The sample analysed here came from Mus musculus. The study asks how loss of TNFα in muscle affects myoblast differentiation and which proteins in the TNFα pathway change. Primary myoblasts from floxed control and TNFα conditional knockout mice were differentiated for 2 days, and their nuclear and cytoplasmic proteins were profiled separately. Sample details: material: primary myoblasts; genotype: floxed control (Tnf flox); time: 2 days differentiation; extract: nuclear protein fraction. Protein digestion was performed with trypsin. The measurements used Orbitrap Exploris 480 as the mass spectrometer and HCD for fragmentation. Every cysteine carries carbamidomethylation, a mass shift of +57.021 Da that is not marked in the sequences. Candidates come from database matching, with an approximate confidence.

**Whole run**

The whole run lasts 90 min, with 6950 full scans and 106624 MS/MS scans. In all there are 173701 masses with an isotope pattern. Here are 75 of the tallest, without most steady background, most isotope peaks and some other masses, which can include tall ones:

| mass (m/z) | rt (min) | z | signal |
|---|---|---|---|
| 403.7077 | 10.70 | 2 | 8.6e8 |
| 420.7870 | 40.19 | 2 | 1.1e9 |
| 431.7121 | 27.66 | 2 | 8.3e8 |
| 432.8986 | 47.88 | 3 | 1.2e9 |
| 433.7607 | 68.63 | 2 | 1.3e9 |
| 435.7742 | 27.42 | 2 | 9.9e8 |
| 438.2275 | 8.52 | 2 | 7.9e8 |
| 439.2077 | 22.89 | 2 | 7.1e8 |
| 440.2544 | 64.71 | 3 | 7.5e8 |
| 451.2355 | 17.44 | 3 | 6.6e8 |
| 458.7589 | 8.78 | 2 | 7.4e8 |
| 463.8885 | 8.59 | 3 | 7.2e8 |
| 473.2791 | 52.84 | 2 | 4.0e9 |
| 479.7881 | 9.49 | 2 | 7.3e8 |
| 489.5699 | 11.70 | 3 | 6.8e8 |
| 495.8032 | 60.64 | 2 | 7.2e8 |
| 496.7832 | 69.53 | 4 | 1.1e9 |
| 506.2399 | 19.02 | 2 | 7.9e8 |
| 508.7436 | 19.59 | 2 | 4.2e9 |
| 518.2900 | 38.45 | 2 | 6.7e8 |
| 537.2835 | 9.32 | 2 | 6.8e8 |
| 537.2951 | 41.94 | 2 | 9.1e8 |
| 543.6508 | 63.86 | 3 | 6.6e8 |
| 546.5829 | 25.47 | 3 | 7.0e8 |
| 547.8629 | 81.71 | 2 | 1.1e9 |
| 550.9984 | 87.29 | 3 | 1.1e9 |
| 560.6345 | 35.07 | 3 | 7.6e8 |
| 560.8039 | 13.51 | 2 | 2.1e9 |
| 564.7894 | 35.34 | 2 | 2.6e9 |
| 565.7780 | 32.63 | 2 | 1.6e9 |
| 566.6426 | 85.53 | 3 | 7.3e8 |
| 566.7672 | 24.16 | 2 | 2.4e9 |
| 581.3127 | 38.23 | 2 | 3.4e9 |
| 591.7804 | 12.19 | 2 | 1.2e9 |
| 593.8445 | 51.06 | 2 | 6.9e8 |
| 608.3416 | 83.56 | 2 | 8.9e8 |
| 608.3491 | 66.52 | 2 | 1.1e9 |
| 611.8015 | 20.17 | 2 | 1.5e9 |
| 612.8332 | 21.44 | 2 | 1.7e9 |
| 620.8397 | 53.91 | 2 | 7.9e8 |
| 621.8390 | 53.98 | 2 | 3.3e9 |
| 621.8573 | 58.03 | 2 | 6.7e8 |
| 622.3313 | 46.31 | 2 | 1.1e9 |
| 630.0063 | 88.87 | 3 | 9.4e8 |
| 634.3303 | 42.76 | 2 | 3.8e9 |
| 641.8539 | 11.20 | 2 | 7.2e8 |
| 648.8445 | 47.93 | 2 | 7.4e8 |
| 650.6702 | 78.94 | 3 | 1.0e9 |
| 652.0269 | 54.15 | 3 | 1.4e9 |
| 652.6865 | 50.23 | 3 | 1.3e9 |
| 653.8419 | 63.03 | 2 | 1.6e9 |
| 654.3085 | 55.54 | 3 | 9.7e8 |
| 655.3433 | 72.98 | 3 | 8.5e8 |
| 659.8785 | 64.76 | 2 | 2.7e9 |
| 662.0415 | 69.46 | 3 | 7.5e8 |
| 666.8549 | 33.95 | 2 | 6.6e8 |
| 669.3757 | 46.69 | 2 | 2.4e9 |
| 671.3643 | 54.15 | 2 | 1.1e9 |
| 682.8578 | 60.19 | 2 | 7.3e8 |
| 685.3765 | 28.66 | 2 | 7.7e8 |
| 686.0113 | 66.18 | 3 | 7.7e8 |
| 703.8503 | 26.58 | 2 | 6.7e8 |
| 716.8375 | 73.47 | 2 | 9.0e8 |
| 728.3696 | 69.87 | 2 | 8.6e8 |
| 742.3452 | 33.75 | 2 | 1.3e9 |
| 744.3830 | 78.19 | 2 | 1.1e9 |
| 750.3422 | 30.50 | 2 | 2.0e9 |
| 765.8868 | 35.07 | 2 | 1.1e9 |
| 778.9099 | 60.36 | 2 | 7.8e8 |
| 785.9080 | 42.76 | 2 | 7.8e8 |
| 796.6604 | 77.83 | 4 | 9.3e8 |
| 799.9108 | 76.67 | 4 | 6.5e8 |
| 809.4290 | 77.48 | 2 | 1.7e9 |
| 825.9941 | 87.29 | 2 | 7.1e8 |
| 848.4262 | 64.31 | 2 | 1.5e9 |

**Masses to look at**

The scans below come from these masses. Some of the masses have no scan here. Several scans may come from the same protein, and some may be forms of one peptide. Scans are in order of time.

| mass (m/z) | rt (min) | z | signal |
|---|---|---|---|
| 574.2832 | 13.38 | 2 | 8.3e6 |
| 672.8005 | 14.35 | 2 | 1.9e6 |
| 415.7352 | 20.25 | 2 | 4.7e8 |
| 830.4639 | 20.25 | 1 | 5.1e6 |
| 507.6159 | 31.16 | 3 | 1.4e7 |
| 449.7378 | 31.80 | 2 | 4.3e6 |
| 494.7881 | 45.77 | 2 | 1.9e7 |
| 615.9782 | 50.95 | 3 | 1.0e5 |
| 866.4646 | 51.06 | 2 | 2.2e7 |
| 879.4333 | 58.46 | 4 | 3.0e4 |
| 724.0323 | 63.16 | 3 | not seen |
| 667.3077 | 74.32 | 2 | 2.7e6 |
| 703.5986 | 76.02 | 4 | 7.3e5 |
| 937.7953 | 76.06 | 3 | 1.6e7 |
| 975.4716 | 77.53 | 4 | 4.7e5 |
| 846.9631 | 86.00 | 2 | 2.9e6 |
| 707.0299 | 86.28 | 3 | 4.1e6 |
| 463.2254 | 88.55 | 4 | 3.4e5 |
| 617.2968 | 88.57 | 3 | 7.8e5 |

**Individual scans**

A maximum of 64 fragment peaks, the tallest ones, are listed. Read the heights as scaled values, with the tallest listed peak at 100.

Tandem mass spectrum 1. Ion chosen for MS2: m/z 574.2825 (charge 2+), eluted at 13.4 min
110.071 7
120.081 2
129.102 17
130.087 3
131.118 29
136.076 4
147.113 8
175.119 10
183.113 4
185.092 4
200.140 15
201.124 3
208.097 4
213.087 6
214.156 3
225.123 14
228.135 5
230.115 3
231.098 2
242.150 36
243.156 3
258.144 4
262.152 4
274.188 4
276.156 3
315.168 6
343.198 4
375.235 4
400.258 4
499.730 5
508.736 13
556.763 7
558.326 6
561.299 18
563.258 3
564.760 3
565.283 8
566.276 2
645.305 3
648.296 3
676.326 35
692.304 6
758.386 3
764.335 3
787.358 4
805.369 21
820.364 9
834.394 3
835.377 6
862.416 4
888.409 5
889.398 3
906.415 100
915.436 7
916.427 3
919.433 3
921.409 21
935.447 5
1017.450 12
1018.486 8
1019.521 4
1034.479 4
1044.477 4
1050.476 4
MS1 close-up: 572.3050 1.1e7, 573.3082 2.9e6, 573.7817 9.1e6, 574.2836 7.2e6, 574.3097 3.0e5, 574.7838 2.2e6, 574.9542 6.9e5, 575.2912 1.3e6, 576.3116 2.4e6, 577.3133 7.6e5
Proposed peptides:
1) LQAANDSICR (high, 99%)
Fragment ions:
110.071 7 none
120.081 2 none
129.102 17 none
130.087 3 none
131.118 29 none
136.076 4 none
147.113 8 none
175.119 10 y1
183.113 4 none
185.092 4 none
200.140 15 none
201.124 3 none
208.097 4 none
213.087 6 none
214.156 3 a2
225.123 14 b2-NH3
228.135 5 none
230.115 3 none
231.098 2 none
242.150 36 b2
243.156 3 none
258.144 4 none
262.152 4 none
274.188 4 none
276.156 3 none
315.168 6 none
343.198 4 none
375.235 4 none
400.258 4 none
499.730 5 none
508.736 13 y9-H2O 2+
556.763 7 none
558.326 6 none
561.299 18 none
563.258 3 none
564.760 3 none
565.283 8 p-H2O 2+
566.276 2 none
645.305 3 none
648.296 3 none
676.326 35 none
692.304 6 none
758.386 3 none
764.335 3 y6
787.358 4 none
805.369 21 none
820.364 9 none
834.394 3 none
835.377 6 y7
862.416 4 none
888.409 5 y8-H2O
889.398 3 y8-NH3
906.415 100 y8
915.436 7 none
916.427 3 none
919.433 3 none
921.409 21 none
935.447 5 none
1017.450 12 y9-NH3
1018.486 8 none
1019.521 4 none
1034.479 4 y9
1044.477 4 none
1050.476 4 none
Another precursor seems to contribute: NLTQEEMQR, charge 2, m/z 574.77; its peaks: b2 228.135, y4 563.258, y5 692.304, y6 820.364, y7 921.409

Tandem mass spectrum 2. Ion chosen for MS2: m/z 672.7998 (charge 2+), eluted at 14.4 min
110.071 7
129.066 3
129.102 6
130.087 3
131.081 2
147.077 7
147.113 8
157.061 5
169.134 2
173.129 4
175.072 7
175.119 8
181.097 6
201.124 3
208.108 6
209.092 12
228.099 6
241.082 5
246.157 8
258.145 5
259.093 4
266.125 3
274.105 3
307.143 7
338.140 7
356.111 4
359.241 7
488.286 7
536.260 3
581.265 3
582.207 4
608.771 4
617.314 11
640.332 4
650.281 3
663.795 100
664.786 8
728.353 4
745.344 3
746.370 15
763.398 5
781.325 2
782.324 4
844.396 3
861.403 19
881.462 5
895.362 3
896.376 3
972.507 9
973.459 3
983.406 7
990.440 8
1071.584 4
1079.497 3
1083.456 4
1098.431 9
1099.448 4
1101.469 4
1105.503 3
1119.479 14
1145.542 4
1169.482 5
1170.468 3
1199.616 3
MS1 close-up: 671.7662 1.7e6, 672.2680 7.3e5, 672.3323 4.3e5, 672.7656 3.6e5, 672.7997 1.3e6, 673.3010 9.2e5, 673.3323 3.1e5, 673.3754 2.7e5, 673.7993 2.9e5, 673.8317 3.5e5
Proposed peptides:
1) QPEEDEEELAR (high, 99%)
Fragment ions:
110.071 7 none
129.066 3 none
129.102 6 none
130.087 3 none
131.081 2 none
147.077 7 none
147.113 8 none
157.061 5 none
169.134 2 none
173.129 4 none
175.072 7 none
175.119 8 y1
181.097 6 none
201.124 3 none
208.108 6 b2-H2O
209.092 12 b2-NH3
228.099 6 none
241.082 5 internal EE-H2O
246.157 8 y2
258.145 5 none
259.093 4 internal EE
266.125 3 none
274.105 3 none
307.143 7 none
338.140 7 b3-NH3
356.111 4 none
359.241 7 y3
488.286 7 y4
536.260 3 none
581.265 3 none
582.207 4 b5-NH3
608.771 4 y10 2+
617.314 11 none
640.332 4 none
650.281 3 none
663.795 100 p-H2O 2+
664.786 8 none
728.353 4 y6-H2O
745.344 3 none
746.370 15 y6
763.398 5 none
781.325 2 none
782.324 4 none
844.396 3 none
861.403 19 y7
881.462 5 none
895.362 3 none
896.376 3 none
972.507 9 none
973.459 3 none
983.406 7 none
990.440 8 y8
1071.584 4 none
1079.497 3 none
1083.456 4 none
1098.431 9 none
1099.448 4 b9
1101.469 4 y9-H2O
1105.503 3 none
1119.479 14 y9
1145.542 4 none
1169.482 5 none
1170.468 3 b10
1199.616 3 none

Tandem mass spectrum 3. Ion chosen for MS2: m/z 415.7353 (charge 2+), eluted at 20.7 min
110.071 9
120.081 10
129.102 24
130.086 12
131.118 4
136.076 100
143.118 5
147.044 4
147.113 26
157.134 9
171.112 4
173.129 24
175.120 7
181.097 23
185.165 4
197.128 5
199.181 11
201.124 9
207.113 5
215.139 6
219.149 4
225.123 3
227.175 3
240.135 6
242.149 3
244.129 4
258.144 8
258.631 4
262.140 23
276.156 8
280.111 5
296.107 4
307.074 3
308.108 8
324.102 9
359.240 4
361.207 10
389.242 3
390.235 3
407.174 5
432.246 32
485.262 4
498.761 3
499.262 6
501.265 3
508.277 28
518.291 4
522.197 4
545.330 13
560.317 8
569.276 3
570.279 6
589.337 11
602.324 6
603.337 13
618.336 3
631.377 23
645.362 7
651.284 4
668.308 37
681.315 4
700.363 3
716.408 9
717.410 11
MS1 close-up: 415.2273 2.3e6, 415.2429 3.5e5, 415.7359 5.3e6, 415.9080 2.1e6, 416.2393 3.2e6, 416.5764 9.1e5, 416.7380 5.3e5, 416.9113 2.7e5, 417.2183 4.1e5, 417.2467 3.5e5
Proposed peptides:
1) EGVLGVEK (fairly high, 90%)
Fragment ions:
110.071 9 none
120.081 10 none
129.102 24 y1-H2O
130.086 12 y1-NH3
131.118 4 none
136.076 100 none
143.118 5 none
147.044 4 none
147.113 26 y1
157.134 9 none
171.112 4 none
173.129 24 none
175.120 7 none
181.097 23 none
185.165 4 none
197.128 5 none
199.181 11 none
201.124 9 none
207.113 5 none
215.139 6 none
219.149 4 none
225.123 3 none
227.175 3 none
240.135 6 none
242.149 3 none
244.129 4 none
258.144 8 a3
258.631 4 none
262.140 23 none
276.156 8 y2
280.111 5 none
296.107 4 none
307.074 3 none
308.108 8 none
324.102 9 none
359.240 4 none
361.207 10 none
389.242 3 none
390.235 3 none
407.174 5 none
432.246 32 y4
485.262 4 none
498.761 3 none
499.262 6 none
501.265 3 none
508.277 28 none
518.291 4 none
522.197 4 none
545.330 13 y5
560.317 8 none
569.276 3 none
570.279 6 none
589.337 11 none
602.324 6 none
603.337 13 none
618.336 3 none
631.377 23 none
645.362 7 none
651.284 4 none
668.308 37 none
681.315 4 none
700.363 3 none
716.408 9 none
717.410 11 none

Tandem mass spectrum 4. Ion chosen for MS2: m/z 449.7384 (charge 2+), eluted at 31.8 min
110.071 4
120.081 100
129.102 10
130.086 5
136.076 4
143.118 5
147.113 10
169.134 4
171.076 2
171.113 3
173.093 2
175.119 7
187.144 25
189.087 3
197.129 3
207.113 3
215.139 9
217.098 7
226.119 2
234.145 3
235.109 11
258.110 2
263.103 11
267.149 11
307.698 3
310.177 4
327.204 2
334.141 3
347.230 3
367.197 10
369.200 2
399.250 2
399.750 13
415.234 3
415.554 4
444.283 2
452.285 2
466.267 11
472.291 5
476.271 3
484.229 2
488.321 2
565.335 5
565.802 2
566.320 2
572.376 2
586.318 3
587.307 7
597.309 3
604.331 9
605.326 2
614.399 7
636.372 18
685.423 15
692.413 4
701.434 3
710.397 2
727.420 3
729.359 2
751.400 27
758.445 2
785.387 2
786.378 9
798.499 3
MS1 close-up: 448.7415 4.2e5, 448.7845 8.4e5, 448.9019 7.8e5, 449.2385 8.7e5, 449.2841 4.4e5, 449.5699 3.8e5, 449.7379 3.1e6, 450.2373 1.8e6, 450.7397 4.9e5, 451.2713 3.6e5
Proposed peptides:
1) FDAVVGYK (high, 99%)
Fragment ions:
110.071 4 none
120.081 100 imm(F)
129.102 10 y1-H2O
130.086 5 y1-NH3
136.076 4 imm(Y)
143.118 5 internal AV-CO
147.113 10 y1
169.134 4 none
171.076 2 none
171.113 3 internal AV
173.093 2 none
175.119 7 none
187.144 25 none
189.087 3 none
197.129 3 none
207.113 3 none
215.139 9 none
217.098 7 none
226.119 2 none
234.145 3 none
235.109 11 a2
258.110 2 none
263.103 11 b2
267.149 11 none
307.698 3 none
310.177 4 y2
327.204 2 internal AVVG
334.141 3 b3
347.230 3 none
367.197 10 y3
369.200 2 none
399.250 2 none
399.750 13 none
415.234 3 none
415.554 4 none
444.283 2 none
452.285 2 none
466.267 11 y4
472.291 5 none
476.271 3 none
484.229 2 none
488.321 2 none
565.335 5 y5
565.802 2 none
566.320 2 none
572.376 2 none
586.318 3 none
587.307 7 none
597.309 3 none
604.331 9 none
605.326 2 none
614.399 7 none
636.372 18 y6
685.423 15 none
692.413 4 none
701.434 3 none
710.397 2 none
727.420 3 none
729.359 2 none
751.400 27 y7
758.445 2 none
785.387 2 none
786.378 9 none
798.499 3 none
Another precursor seems to contribute: SEDCFILDHGR, charge 3, m/z 450.20; its peaks: y1 175.119, y3 369.200, y4 484.229, y5 597.309, y6 710.397

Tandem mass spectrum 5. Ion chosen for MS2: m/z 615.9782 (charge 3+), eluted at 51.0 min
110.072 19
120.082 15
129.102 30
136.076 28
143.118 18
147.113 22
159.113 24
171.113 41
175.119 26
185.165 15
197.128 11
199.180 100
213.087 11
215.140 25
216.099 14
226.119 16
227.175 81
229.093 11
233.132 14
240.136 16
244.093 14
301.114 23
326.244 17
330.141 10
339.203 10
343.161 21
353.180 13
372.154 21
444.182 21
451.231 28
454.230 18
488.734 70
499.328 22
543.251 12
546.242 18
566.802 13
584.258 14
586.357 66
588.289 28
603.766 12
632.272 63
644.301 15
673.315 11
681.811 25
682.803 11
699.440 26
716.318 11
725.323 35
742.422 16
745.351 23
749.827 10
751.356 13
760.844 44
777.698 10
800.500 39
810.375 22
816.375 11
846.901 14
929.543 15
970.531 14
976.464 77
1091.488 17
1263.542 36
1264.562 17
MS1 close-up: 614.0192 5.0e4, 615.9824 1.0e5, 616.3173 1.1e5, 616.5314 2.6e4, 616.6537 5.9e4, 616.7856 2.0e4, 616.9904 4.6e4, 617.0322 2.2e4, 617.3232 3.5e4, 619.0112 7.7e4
Proposed peptides:
1) LLVASVGDDPQYHFER (high, 99%)
Fragment ions:
110.072 19 imm(H)
120.082 15 imm(F)
129.102 30 none
136.076 28 imm(Y)
143.118 18 internal VA-CO
147.113 22 none
159.113 24 none
171.113 41 internal VA
175.119 26 y1
185.165 15 none
197.128 11 none
199.180 100 a2
213.087 11 internal DP
215.140 25 none
216.099 14 none
226.119 16 y3 2+
227.175 81 b2
229.093 11 none
233.132 14 none
240.136 16 none
244.093 14 none
301.114 23 none
326.244 17 b3
330.141 10 none
339.203 10 none
343.161 21 none
353.180 13 none
372.154 21 none
444.182 21 none
451.231 28 y3
454.230 18 none
488.734 70 y7 2+
499.328 22 none
543.251 12 none
546.242 18 y8 2+
566.802 13 none
584.258 14 none
586.357 66 none
588.289 28 y4
603.766 12 y9 2+
632.272 63 y10 2+
644.301 15 none
673.315 11 none
681.811 25 y11 2+
682.803 11 none
699.440 26 none
716.318 11 y12-H2O 2+
725.323 35 y12 2+
742.422 16 none
745.351 23 none
749.827 10 none
751.356 13 y5
760.844 44 y13 2+
777.698 10 none
800.500 39 none
810.375 22 y14 2+
816.375 11 none
846.901 14 none
929.543 15 none
970.531 14 none
976.464 77 y7
1091.488 17 y8
1263.542 36 y10
1264.562 17 none

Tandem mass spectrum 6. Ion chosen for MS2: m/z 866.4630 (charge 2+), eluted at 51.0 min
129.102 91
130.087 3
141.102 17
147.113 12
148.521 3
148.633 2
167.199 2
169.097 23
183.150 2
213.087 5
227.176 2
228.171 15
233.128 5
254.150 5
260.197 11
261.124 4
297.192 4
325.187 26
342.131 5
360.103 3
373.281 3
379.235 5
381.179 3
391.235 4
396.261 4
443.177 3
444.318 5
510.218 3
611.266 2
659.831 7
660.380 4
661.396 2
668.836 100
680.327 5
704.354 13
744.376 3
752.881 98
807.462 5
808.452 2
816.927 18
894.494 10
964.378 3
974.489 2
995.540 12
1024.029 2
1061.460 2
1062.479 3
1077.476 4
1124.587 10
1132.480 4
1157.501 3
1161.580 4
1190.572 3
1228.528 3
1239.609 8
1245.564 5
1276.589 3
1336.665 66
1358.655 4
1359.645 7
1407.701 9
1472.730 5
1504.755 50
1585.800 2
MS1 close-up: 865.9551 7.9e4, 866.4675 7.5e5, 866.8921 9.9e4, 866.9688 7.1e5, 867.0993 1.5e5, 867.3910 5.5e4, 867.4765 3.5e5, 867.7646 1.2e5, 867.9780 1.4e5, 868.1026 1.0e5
Proposed peptides:
1) VKPAPDETSFSEALLK (high, 99%)
Fragment ions:
129.102 91 y1-H2O
130.087 3 y1-NH3
141.102 17 internal PA-CO
147.113 12 y1
148.521 3 none
148.633 2 none
167.199 2 none
169.097 23 internal PA
183.150 2 none
213.087 5 internal PD
227.176 2 internal LL
228.171 15 b2
233.128 5 none
254.150 5 none
260.197 11 y2
261.124 4 none
297.192 4 internal KPA
325.187 26 none
342.131 5 internal PDE
360.103 3 none
373.281 3 y3
379.235 5 b4-NH3
381.179 3 internal PAPD
391.235 4 none
396.261 4 b4
443.177 3 internal PDET
444.318 5 y4
510.218 3 internal PAPDE
611.266 2 internal PAPDET
659.831 7 y12-H2O 2+
660.380 4 none
661.396 2 none
668.836 100 y12 2+
680.327 5 b13 2+
704.354 13 y13 2+
744.376 3 none
752.881 98 y14 2+
807.462 5 y7
808.452 2 none
816.927 18 y15 2+
894.494 10 y8
964.378 3 none
974.489 2 none
995.540 12 y9
1024.029 2 none
1061.460 2 none
1062.479 3 none
1077.476 4 none
1124.587 10 y10
1132.480 4 none
1157.501 3 none
1161.580 4 none
1190.572 3 none
1228.528 3 none
1239.609 8 y11
1245.564 5 none
1276.589 3 none
1336.665 66 y12
1358.655 4 none
1359.645 7 b13
1407.701 9 y13
1472.730 5 b14
1504.755 50 y14
1585.800 2 b15

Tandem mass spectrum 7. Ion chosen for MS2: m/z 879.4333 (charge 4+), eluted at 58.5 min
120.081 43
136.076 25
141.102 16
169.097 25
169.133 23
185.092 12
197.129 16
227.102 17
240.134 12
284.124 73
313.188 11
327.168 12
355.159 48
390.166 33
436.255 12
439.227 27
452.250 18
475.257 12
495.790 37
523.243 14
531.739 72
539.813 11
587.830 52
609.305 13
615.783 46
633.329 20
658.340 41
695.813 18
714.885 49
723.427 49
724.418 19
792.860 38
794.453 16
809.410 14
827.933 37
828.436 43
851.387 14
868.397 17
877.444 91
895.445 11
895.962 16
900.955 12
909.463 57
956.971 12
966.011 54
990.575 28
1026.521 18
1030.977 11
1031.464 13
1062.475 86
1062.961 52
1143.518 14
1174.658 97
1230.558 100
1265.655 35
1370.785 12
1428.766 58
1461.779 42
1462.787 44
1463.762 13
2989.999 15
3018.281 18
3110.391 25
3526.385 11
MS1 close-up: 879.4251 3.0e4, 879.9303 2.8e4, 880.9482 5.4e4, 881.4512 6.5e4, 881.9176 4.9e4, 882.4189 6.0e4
Proposed peptides:
1) SLHTASPSHGIQVLPEYLPADAPAPDQTDSSGQK (low, 60%)
Fragment ions:
120.081 43 none
136.076 25 imm(Y)
141.102 16 none
169.097 25 none
169.133 23 none
185.092 12 none
197.129 16 none
227.102 17 none
240.134 12 internal APA
284.124 73 internal PAD
313.188 11 none
327.168 12 none
355.159 48 internal PADA
390.166 33 internal PEY
436.255 12 none
439.227 27 b4
452.250 18 none
475.257 12 none
495.790 37 none
523.243 14 none
531.739 72 y10 2+
539.813 11 none
587.830 52 none
609.305 13 none
615.783 46 y12 2+
633.329 20 none
658.340 41 b13 2+
695.813 18 none
714.885 49 b14 2+
723.427 49 none
724.418 19 none
792.860 38 y16 2+
794.453 16 none
809.410 14 none
827.933 37 b16 2+
828.436 43 b16 2+ isotope
851.387 14 none
868.397 17 none
877.444 91 none
895.445 11 none
895.962 16 none
900.955 12 b17-NH3 2+
909.463 57 b17 2+
956.971 12 none
966.011 54 b18 2+
990.575 28 none
1026.521 18 none
1030.977 11 none
1031.464 13 none
1062.475 86 y10
1062.961 52 none
1143.518 14 none
1174.658 97 none
1230.558 100 y12
1265.655 35 none
1370.785 12 none
1428.766 58 b14
1461.779 42 none
1462.787 44 none
1463.762 13 none
2989.999 15 none
3018.281 18 none
3110.391 25 none
3526.385 11 none

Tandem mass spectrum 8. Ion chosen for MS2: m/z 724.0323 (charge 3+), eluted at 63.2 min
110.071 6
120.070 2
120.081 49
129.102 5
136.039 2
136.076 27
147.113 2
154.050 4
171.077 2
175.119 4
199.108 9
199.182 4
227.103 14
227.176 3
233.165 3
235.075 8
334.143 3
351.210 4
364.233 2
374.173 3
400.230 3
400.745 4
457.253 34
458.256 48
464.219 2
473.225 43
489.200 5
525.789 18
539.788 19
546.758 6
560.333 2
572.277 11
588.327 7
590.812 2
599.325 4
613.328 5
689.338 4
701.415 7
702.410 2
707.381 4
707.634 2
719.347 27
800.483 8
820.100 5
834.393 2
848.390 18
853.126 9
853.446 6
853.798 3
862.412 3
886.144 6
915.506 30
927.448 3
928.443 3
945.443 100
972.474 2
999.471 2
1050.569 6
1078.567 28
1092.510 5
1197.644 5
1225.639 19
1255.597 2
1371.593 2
Proposed peptides:
1) ILHSHLVDYFPEFDGPQR (high, 99%)
Fragment ions:
110.071 6 imm(H)
120.070 2 none
120.081 49 imm(F)
129.102 5 none
136.039 2 none
136.076 27 imm(Y)
147.113 2 none
154.050 4 none
171.077 2 none
175.119 4 y1
199.108 9 internal PE-CO
199.182 4 a2
227.103 14 internal PE
227.176 3 b2
233.165 3 none
235.075 8 none
334.143 3 none
351.210 4 b6 2+
364.233 2 b3
374.173 3 internal FPE
400.230 3 y3
400.745 4 b7 2+
457.253 34 y4
458.256 48 b8 2+
464.219 2 y8-H2O 2+
473.225 43 y8 2+
489.200 5 internal PEFD
525.789 18 none
539.788 19 b9 2+
546.758 6 y9 2+
560.333 2 a5
572.277 11 y5
588.327 7 b5
590.812 2 none
599.325 4 none
613.328 5 b10 2+
689.338 4 none
701.415 7 b6
702.410 2 none
707.381 4 none
707.634 2 none
719.347 27 y6
800.483 8 b7
820.100 5 none
834.393 2 none
848.390 18 y7
853.126 9 none
853.446 6 none
853.798 3 none
862.412 3 none
886.144 6 none
915.506 30 b8
927.448 3 none
928.443 3 none
945.443 100 y8
972.474 2 none
999.471 2 none
1050.569 6 a9
1078.567 28 b9
1092.510 5 y9
1197.644 5 a10
1225.639 19 b10
1255.597 2 none
1371.593 2 none

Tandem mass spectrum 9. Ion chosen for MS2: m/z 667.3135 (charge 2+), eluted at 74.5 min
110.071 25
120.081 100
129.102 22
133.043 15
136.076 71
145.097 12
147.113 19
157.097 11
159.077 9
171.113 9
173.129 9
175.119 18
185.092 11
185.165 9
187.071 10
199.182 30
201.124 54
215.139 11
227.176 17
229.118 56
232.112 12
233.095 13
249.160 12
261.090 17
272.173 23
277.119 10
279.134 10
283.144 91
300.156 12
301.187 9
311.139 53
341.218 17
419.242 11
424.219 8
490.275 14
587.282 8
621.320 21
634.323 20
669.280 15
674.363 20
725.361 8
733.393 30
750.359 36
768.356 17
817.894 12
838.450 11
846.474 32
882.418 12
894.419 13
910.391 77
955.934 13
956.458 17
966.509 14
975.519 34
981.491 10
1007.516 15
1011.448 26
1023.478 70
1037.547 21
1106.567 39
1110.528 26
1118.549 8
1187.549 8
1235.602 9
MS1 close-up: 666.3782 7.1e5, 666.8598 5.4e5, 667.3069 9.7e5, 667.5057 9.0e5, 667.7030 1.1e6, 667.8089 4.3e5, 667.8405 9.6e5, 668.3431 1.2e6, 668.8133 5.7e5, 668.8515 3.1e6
Proposed peptides:
1) FYLCEMAFPR (fairly high, 90%)
Fragment ions:
110.071 25 none
120.081 100 imm(F)
129.102 22 none
133.043 15 imm(C(cam))
136.076 71 imm(Y)
145.097 12 none
147.113 19 none
157.097 11 none
159.077 9 none
171.113 9 none
173.129 9 none
175.119 18 y1
185.092 11 none
185.165 9 none
187.071 10 none
199.182 30 none
201.124 54 none
215.139 11 none
227.176 17 none
229.118 56 none
232.112 12 none
233.095 13 internal EM-CO
249.160 12 none
261.090 17 internal EM
272.173 23 y2
277.119 10 none
279.134 10 none
283.144 91 a2
300.156 12 none
301.187 9 none
311.139 53 b2
341.218 17 none
419.242 11 y3
424.219 8 b3
490.275 14 y4
587.282 8 none
621.320 21 y5
634.323 20 none
669.280 15 none
674.363 20 none
725.361 8 none
733.393 30 none
750.359 36 y6
768.356 17 none
817.894 12 none
838.450 11 none
846.474 32 none
882.418 12 none
894.419 13 none
910.391 77 y7
955.934 13 none
956.458 17 none
966.509 14 none
975.519 34 none
981.491 10 none
1007.516 15 none
1011.448 26 none
1023.478 70 y8
1037.547 21 none
1106.567 39 none
1110.528 26 none
1118.549 8 none
1187.549 8 none
1235.602 9 none

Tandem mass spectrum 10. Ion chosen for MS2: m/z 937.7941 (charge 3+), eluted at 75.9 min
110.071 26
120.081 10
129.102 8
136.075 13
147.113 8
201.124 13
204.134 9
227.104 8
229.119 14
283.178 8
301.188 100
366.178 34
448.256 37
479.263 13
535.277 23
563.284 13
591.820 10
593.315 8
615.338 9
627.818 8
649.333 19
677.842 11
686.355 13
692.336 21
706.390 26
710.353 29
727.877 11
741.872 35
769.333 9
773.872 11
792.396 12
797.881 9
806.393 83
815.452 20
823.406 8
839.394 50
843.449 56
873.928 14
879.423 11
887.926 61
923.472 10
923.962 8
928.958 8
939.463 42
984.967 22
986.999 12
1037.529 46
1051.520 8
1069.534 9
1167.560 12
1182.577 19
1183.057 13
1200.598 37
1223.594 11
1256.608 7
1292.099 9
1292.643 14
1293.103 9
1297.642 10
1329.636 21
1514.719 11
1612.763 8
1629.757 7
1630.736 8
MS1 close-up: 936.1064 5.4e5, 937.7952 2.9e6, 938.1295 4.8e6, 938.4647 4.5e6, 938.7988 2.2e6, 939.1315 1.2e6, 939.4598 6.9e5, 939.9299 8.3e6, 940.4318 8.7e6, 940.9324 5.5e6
Proposed peptides:
1) VEHINLHPELDGQEYVVEFDFPGK (high, 99%)
Fragment ions:
110.071 26 imm(H)
120.081 10 imm(F)
129.102 8 y1-H2O
136.075 13 imm(Y)
147.113 8 y1
201.124 13 a2
204.134 9 y2
227.104 8 internal PE
229.119 14 b2
283.178 8 y3-H2O
301.188 100 y3
366.178 34 b3
448.256 37 y4
479.263 13 b4
535.277 23 b9 2+
563.284 13 y5
591.820 10 b10 2+
593.315 8 none
615.338 9 none
627.818 8 none
649.333 19 b11 2+
677.842 11 b12 2+
686.355 13 none
692.336 21 y6-H2O
706.390 26 b6
710.353 29 y6
727.877 11 none
741.872 35 b13 2+
769.333 9 none
773.872 11 none
792.396 12 none
797.881 9 b14-NH3 2+
806.393 83 b14 2+
815.452 20 a7
823.406 8 none
839.394 50 y7
843.449 56 b7
873.928 14 none
879.423 11 none
887.926 61 b15 2+
923.472 10 b8-NH3
923.962 8 none
928.958 8 none
939.463 42 none
984.967 22 y17 2+
986.999 12 b17 2+
1037.529 46 y9
1051.520 8 b18 2+
1069.534 9 none
1167.560 12 none
1182.577 19 none
1183.057 13 none
1200.598 37 y10
1223.594 11 y21 2+
1256.608 7 none
1292.099 9 none
1292.643 14 none
1293.103 9 none
1297.642 10 none
1329.636 21 y11
1514.719 11 y13
1612.763 8 none
1629.757 7 y14
1630.736 8 none

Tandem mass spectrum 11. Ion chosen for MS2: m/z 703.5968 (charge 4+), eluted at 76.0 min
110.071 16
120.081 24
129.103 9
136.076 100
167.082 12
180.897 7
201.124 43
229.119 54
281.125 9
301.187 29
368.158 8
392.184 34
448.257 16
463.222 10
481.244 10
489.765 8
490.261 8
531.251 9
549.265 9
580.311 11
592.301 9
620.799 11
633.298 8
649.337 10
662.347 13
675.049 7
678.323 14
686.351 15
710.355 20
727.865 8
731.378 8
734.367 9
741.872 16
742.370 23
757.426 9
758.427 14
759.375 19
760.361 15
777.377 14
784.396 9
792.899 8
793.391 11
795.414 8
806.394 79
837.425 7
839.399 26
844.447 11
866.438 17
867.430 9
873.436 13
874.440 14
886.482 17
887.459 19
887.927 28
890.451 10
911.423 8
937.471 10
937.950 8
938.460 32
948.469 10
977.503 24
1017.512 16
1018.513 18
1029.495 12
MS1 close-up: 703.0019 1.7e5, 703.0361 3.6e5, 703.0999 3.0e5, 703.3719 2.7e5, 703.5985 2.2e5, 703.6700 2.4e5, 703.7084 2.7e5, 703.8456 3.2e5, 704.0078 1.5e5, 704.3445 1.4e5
The same neutral mass as scan 10, in a different charge state and at about the same time. Recurring here: that scan's b11 2+, b13 2+, b14 2+, b15 2+, y3, y4, y6 and y7.
Proposed peptides:
1) VEHINLHPELDGQEYVVEFDFPGK (fairly high, 90%)
Fragment ions:
110.071 16 imm(H)
120.081 24 imm(F)
129.103 9 y1-H2O
136.076 100 imm(Y)
167.082 12 none
180.897 7 none
201.124 43 a2
229.119 54 b2
281.125 9 none
301.187 29 y3
368.158 8 none
392.184 34 internal EYV
448.257 16 y4
463.222 10 none
481.244 10 none
489.765 8 none
490.261 8 none
531.251 9 none
549.265 9 none
580.311 11 none
592.301 9 none
620.799 11 none
633.298 8 none
649.337 10 b11 2+
662.347 13 none
675.049 7 none
678.323 14 none
686.351 15 none
710.355 20 y6
727.865 8 none
731.378 8 none
734.367 9 none
741.872 16 b13 2+
742.370 23 b13 2+ isotope
757.426 9 none
758.427 14 none
759.375 19 none
760.361 15 none
777.377 14 none
784.396 9 none
792.899 8 none
793.391 11 none
795.414 8 none
806.394 79 b14 2+
837.425 7 none
839.399 26 y7
844.447 11 none
866.438 17 none
867.430 9 none
873.436 13 none
874.440 14 none
886.482 17 none
887.459 19 none
887.927 28 b15 2+
890.451 10 none
911.423 8 none
937.471 10 b16 2+
937.950 8 none
938.460 32 y8
948.469 10 none
977.503 24 none
1017.512 16 none
1018.513 18 none
1029.495 12 none

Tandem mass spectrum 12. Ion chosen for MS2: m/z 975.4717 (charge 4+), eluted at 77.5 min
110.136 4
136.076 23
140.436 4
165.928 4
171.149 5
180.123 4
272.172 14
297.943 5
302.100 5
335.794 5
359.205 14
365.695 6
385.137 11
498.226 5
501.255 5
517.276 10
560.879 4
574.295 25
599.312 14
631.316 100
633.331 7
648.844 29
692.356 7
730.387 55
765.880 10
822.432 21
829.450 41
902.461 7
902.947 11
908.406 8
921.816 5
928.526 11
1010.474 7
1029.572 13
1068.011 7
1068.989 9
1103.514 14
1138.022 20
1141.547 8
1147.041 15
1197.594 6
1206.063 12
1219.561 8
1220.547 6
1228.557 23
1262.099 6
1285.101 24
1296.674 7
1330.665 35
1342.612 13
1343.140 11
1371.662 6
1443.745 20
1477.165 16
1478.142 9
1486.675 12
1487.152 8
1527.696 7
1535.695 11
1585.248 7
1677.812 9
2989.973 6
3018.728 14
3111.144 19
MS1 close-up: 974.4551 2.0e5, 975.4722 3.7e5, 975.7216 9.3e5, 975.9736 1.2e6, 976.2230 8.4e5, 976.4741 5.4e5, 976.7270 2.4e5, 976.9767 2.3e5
Proposed peptides:
1) RLGKPEDCAGIVSFLCSEDASYIN[+0.9840]GETVVVGGGTPSR (high, 98%)
Fragment ions:
110.136 4 none
136.076 23 imm(Y)
140.436 4 none
165.928 4 none
171.149 5 none
180.123 4 none
272.172 14 none
297.943 5 none
302.100 5 internal N[+0.9840]GE
335.794 5 none
359.205 14 y3
365.695 6 y8 2+
385.137 11 none
498.226 5 none
501.255 5 none
517.276 10 y5
560.879 4 none
574.295 25 y6
599.312 14 b11 2+
631.316 100 y7
633.331 7 none
648.844 29 b12 2+
692.356 7 b13 2+
730.387 55 y8
765.880 10 b14 2+
822.432 21 b15 2+
829.450 41 y9
902.461 7 b16 2+
902.947 11 none
908.406 8 none
921.816 5 none
928.526 11 y10
1010.474 7 b18 2+
1029.572 13 y11
1068.011 7 b19 2+
1068.989 9 none
1103.514 14 b20 2+
1138.022 20 b21-H2O 2+
1141.547 8 none
1147.041 15 b21 2+
1197.594 6 b11
1206.063 12 none
1219.561 8 b22-H2O 2+
1220.547 6 none
1228.557 23 b22 2+
1262.099 6 none
1285.101 24 b23 2+
1296.674 7 b12
1330.665 35 y14
1342.612 13 b24 2+
1343.140 11 y26-NH3 2+
1371.662 6 none
1443.745 20 y15
1477.165 16 b27-H2O 2+
1478.142 9 none
1486.675 12 none
1487.152 8 none
1527.696 7 none
1535.695 11 b28 2+
1585.248 7 b29 2+
1677.812 9 none
2989.973 6 none
3018.728 14 none
3111.144 19 none

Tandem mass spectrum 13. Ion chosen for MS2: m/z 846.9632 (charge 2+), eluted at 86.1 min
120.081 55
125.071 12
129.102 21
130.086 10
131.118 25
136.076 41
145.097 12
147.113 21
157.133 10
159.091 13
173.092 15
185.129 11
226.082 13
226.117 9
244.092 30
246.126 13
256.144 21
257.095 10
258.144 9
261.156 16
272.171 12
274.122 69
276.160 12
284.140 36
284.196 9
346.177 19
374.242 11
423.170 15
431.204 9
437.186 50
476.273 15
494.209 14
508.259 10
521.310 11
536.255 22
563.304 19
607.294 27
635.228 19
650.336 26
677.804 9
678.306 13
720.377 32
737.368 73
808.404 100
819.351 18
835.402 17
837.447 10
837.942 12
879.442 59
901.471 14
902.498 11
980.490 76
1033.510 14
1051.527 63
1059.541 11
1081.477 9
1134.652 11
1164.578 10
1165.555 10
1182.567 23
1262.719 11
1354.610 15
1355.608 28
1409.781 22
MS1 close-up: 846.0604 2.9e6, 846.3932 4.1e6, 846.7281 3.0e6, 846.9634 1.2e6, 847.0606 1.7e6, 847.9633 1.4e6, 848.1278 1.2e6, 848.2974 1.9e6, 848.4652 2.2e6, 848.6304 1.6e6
Proposed peptides:
1) PWFQNSSVILFLNK (fairly high, 95%)
Fragment ions:
120.081 55 imm(F)
125.071 12 none
129.102 21 y1-H2O
130.086 10 y1-NH3
131.118 25 none
136.076 41 none
145.097 12 none
147.113 21 y1
157.133 10 none
159.091 13 imm(W)
173.092 15 none
185.129 11 none
226.082 13 none
226.117 9 none
244.092 30 none
246.126 13 none
256.144 21 a2
257.095 10 none
258.144 9 none
261.156 16 y2
272.171 12 none
274.122 69 none
276.160 12 none
284.140 36 b2
284.196 9 none
346.177 19 none
374.242 11 y3
423.170 15 none
431.204 9 b3
437.186 50 none
476.273 15 none
494.209 14 none
508.259 10 none
521.310 11 y4
536.255 22 none
563.304 19 none
607.294 27 none
635.228 19 none
650.336 26 none
677.804 9 none
678.306 13 none
720.377 32 none
737.368 73 none
808.404 100 none
819.351 18 none
835.402 17 none
837.447 10 none
837.942 12 none
879.442 59 none
901.471 14 none
902.498 11 none
980.490 76 none
1033.510 14 none
1051.527 63 none
1059.541 11 none
1081.477 9 none
1134.652 11 y10
1164.578 10 none
1165.555 10 none
1182.567 23 none
1262.719 11 y11
1354.610 15 none
1355.608 28 none
1409.781 22 y12

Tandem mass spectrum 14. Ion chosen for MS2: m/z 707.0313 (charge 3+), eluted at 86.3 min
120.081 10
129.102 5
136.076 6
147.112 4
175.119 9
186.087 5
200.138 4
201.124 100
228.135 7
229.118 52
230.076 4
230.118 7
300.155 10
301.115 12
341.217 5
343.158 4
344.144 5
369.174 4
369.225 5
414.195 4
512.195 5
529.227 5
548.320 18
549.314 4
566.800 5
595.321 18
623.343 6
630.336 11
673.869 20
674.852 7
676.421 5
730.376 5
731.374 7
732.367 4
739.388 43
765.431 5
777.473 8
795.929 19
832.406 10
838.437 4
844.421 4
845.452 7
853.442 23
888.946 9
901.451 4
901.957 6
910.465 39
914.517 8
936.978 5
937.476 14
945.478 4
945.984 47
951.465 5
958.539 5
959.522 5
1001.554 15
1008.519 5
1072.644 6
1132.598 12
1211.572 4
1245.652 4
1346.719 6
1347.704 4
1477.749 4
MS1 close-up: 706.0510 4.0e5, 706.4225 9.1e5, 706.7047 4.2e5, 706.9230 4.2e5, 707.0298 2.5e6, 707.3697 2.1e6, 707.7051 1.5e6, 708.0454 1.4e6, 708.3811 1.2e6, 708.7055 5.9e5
Proposed peptides:
1) DLANDIMTLMSHTKPYIR (high, 99%)
Fragment ions:
120.081 10 none
129.102 5 none
136.076 6 imm(Y)
147.112 4 none
175.119 9 y1
186.087 5 internal AN
200.138 4 none
201.124 100 a2
228.135 7 none
229.118 52 b2
230.076 4 internal ND
230.118 7 none
300.155 10 b3
301.115 12 internal AND
341.217 5 none
343.158 4 none
344.144 5 none
369.174 4 none
369.225 5 none
414.195 4 b4
512.195 5 b5-NH3
529.227 5 b5
548.320 18 y4
549.314 4 none
566.800 5 y9 2+
595.321 18 none
623.343 6 y10 2+
630.336 11 none
673.869 20 y11 2+
674.852 7 none
676.421 5 y5
730.376 5 y12-H2O 2+
731.374 7 none
732.367 4 none
739.388 43 y12 2+
765.431 5 none
777.473 8 none
795.929 19 y13 2+
832.406 10 none
838.437 4 none
844.421 4 none
845.452 7 none
853.442 23 y14 2+
888.946 9 none
901.451 4 y15-H2O 2+
901.957 6 y15-NH3 2+
910.465 39 y15 2+
914.517 8 y7
936.978 5 y16-H2O 2+
937.476 14 y16-NH3 2+
945.478 4 none
945.984 47 y16 2+
951.465 5 none
958.539 5 none
959.522 5 none
1001.554 15 y8
1008.519 5 none
1072.644 6 none
1132.598 12 y9
1211.572 4 none
1245.652 4 none
1346.719 6 y11
1347.704 4 none
1477.749 4 none

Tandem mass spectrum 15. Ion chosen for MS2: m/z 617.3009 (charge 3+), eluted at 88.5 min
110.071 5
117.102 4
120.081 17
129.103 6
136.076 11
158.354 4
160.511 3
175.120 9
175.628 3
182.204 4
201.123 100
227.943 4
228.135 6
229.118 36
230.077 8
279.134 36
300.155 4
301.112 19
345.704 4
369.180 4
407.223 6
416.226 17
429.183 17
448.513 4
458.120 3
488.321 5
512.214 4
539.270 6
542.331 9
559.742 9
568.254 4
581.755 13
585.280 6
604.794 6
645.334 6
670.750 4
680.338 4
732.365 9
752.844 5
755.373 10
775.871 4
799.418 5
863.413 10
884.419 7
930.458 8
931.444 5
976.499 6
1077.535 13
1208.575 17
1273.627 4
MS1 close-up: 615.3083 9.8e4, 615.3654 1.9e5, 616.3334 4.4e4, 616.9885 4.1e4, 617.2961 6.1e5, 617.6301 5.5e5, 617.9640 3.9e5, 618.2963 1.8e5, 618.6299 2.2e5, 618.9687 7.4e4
Relative to scan 14, the neutral mass is about 269.19 Da lighter. Shared peaks include scan 14's b2 and b3. Shifted by that mass: that scan's y4 to 279.134 (y2 here), y5 to 407.223 (y3 here), y7 to 645.334 (y5 here), y8 to 732.365 (y6 here), y9 to 863.413 (y7 here).
Proposed peptides:
1) DLANDIMTLMSHTKPY (high, 99%)
Fragment ions:
110.071 5 imm(H)
117.102 4 none
120.081 17 none
129.103 6 none
136.076 11 imm(Y)
158.354 4 none
160.511 3 none
175.120 9 none
175.628 3 none
182.204 4 none
201.123 100 a2
227.943 4 none
228.135 6 none
229.118 36 b2
230.077 8 internal ND
279.134 36 y2
300.155 4 b3
301.112 19 internal AND
345.704 4 none
369.180 4 none
407.223 6 y3
416.226 17 none
429.183 17 none
448.513 4 none
458.120 3 none
488.321 5 none
512.214 4 none
539.270 6 y9 2+
542.331 9 none
559.742 9 none
568.254 4 none
581.755 13 none
585.280 6 none
604.794 6 y10 2+
645.334 6 y5
670.750 4 none
680.338 4 none
732.365 9 y6
752.844 5 none
755.373 10 none
775.871 4 y13 2+
799.418 5 none
863.413 10 y7
884.419 7 none
930.458 8 none
931.444 5 none
976.499 6 y8
1077.535 13 y9
1208.575 17 y10
1273.627 4 none

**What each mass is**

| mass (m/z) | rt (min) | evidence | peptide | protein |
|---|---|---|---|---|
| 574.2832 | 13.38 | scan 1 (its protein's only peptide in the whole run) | LQAANDSICR | Bloc1s5 (rests on one peptide) |
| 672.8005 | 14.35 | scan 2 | QPEEDEEELAR | Ap3d1 |
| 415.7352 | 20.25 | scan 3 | EGVLGVEK | Ap3d1 |
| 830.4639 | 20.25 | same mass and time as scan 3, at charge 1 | EGVLGVEK | Ap3d1 |
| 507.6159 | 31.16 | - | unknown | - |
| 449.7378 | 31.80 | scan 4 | FDAVVGYK | Hsd17b11 |
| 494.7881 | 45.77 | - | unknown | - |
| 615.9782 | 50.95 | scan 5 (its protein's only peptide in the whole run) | LLVASVGDDPQYHFER | Blzf1 (rests on one peptide) |
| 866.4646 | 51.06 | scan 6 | VKPAPDETSFSEALLK | Ilf2 |
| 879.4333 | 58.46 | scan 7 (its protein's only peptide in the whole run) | SLHTASPSHGIQVLPEYLPADAPAPDQTDSSGQK (uncertain) | Magi1, if the peptide is right (rests on one peptide) |
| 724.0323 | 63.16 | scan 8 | ILHSHLVDYFPEFDGPQR | Gna11 |
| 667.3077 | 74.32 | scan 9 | FYLCEMAFPR | Ilf2 |
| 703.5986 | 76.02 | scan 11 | VEHINLHPELDGQEYVVEFDFPGK | Top1 |
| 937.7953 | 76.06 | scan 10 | VEHINLHPELDGQEYVVEFDFPGK | Top1 |
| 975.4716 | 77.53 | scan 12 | RLGKPEDCAGIVSFLCSEDASYIN[+0.9840]GETVVVGGGTPSR | Dhrs4 |
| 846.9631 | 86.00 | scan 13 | PWFQNSSVILFLNK | Gna11 (or a close relative) |
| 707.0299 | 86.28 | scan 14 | DLANDIMTLMSHTKPYIR | Ap3d1 |
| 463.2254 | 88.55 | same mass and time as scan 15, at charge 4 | DLANDIMTLMSHTKPY | Ap3d1 |
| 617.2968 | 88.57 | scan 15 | DLANDIMTLMSHTKPY | Ap3d1 |

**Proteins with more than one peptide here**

- Scans 2, 3, 14 and 15: 4 peptides of AP-3 complex subunit delta-1 (Ap3d1, O54774). These scans cover residues 146-163, 657-667 and 829-836 of its 1199 residues.
- Scans 6 and 9: 2 peptides of Interleukin enhancer-binding factor 2 (Ilf2, Q9CXY6). These scans cover residues 34-59 of its 390 residues.
- Scans 8 and 13: 2 peptides of Guanine nucleotide-binding protein subunit alpha-11 (Gna11, P21278). These scans cover residues 262-275 and 283-300 of its 359 residues. 1 of the peptides could also come from a close relative.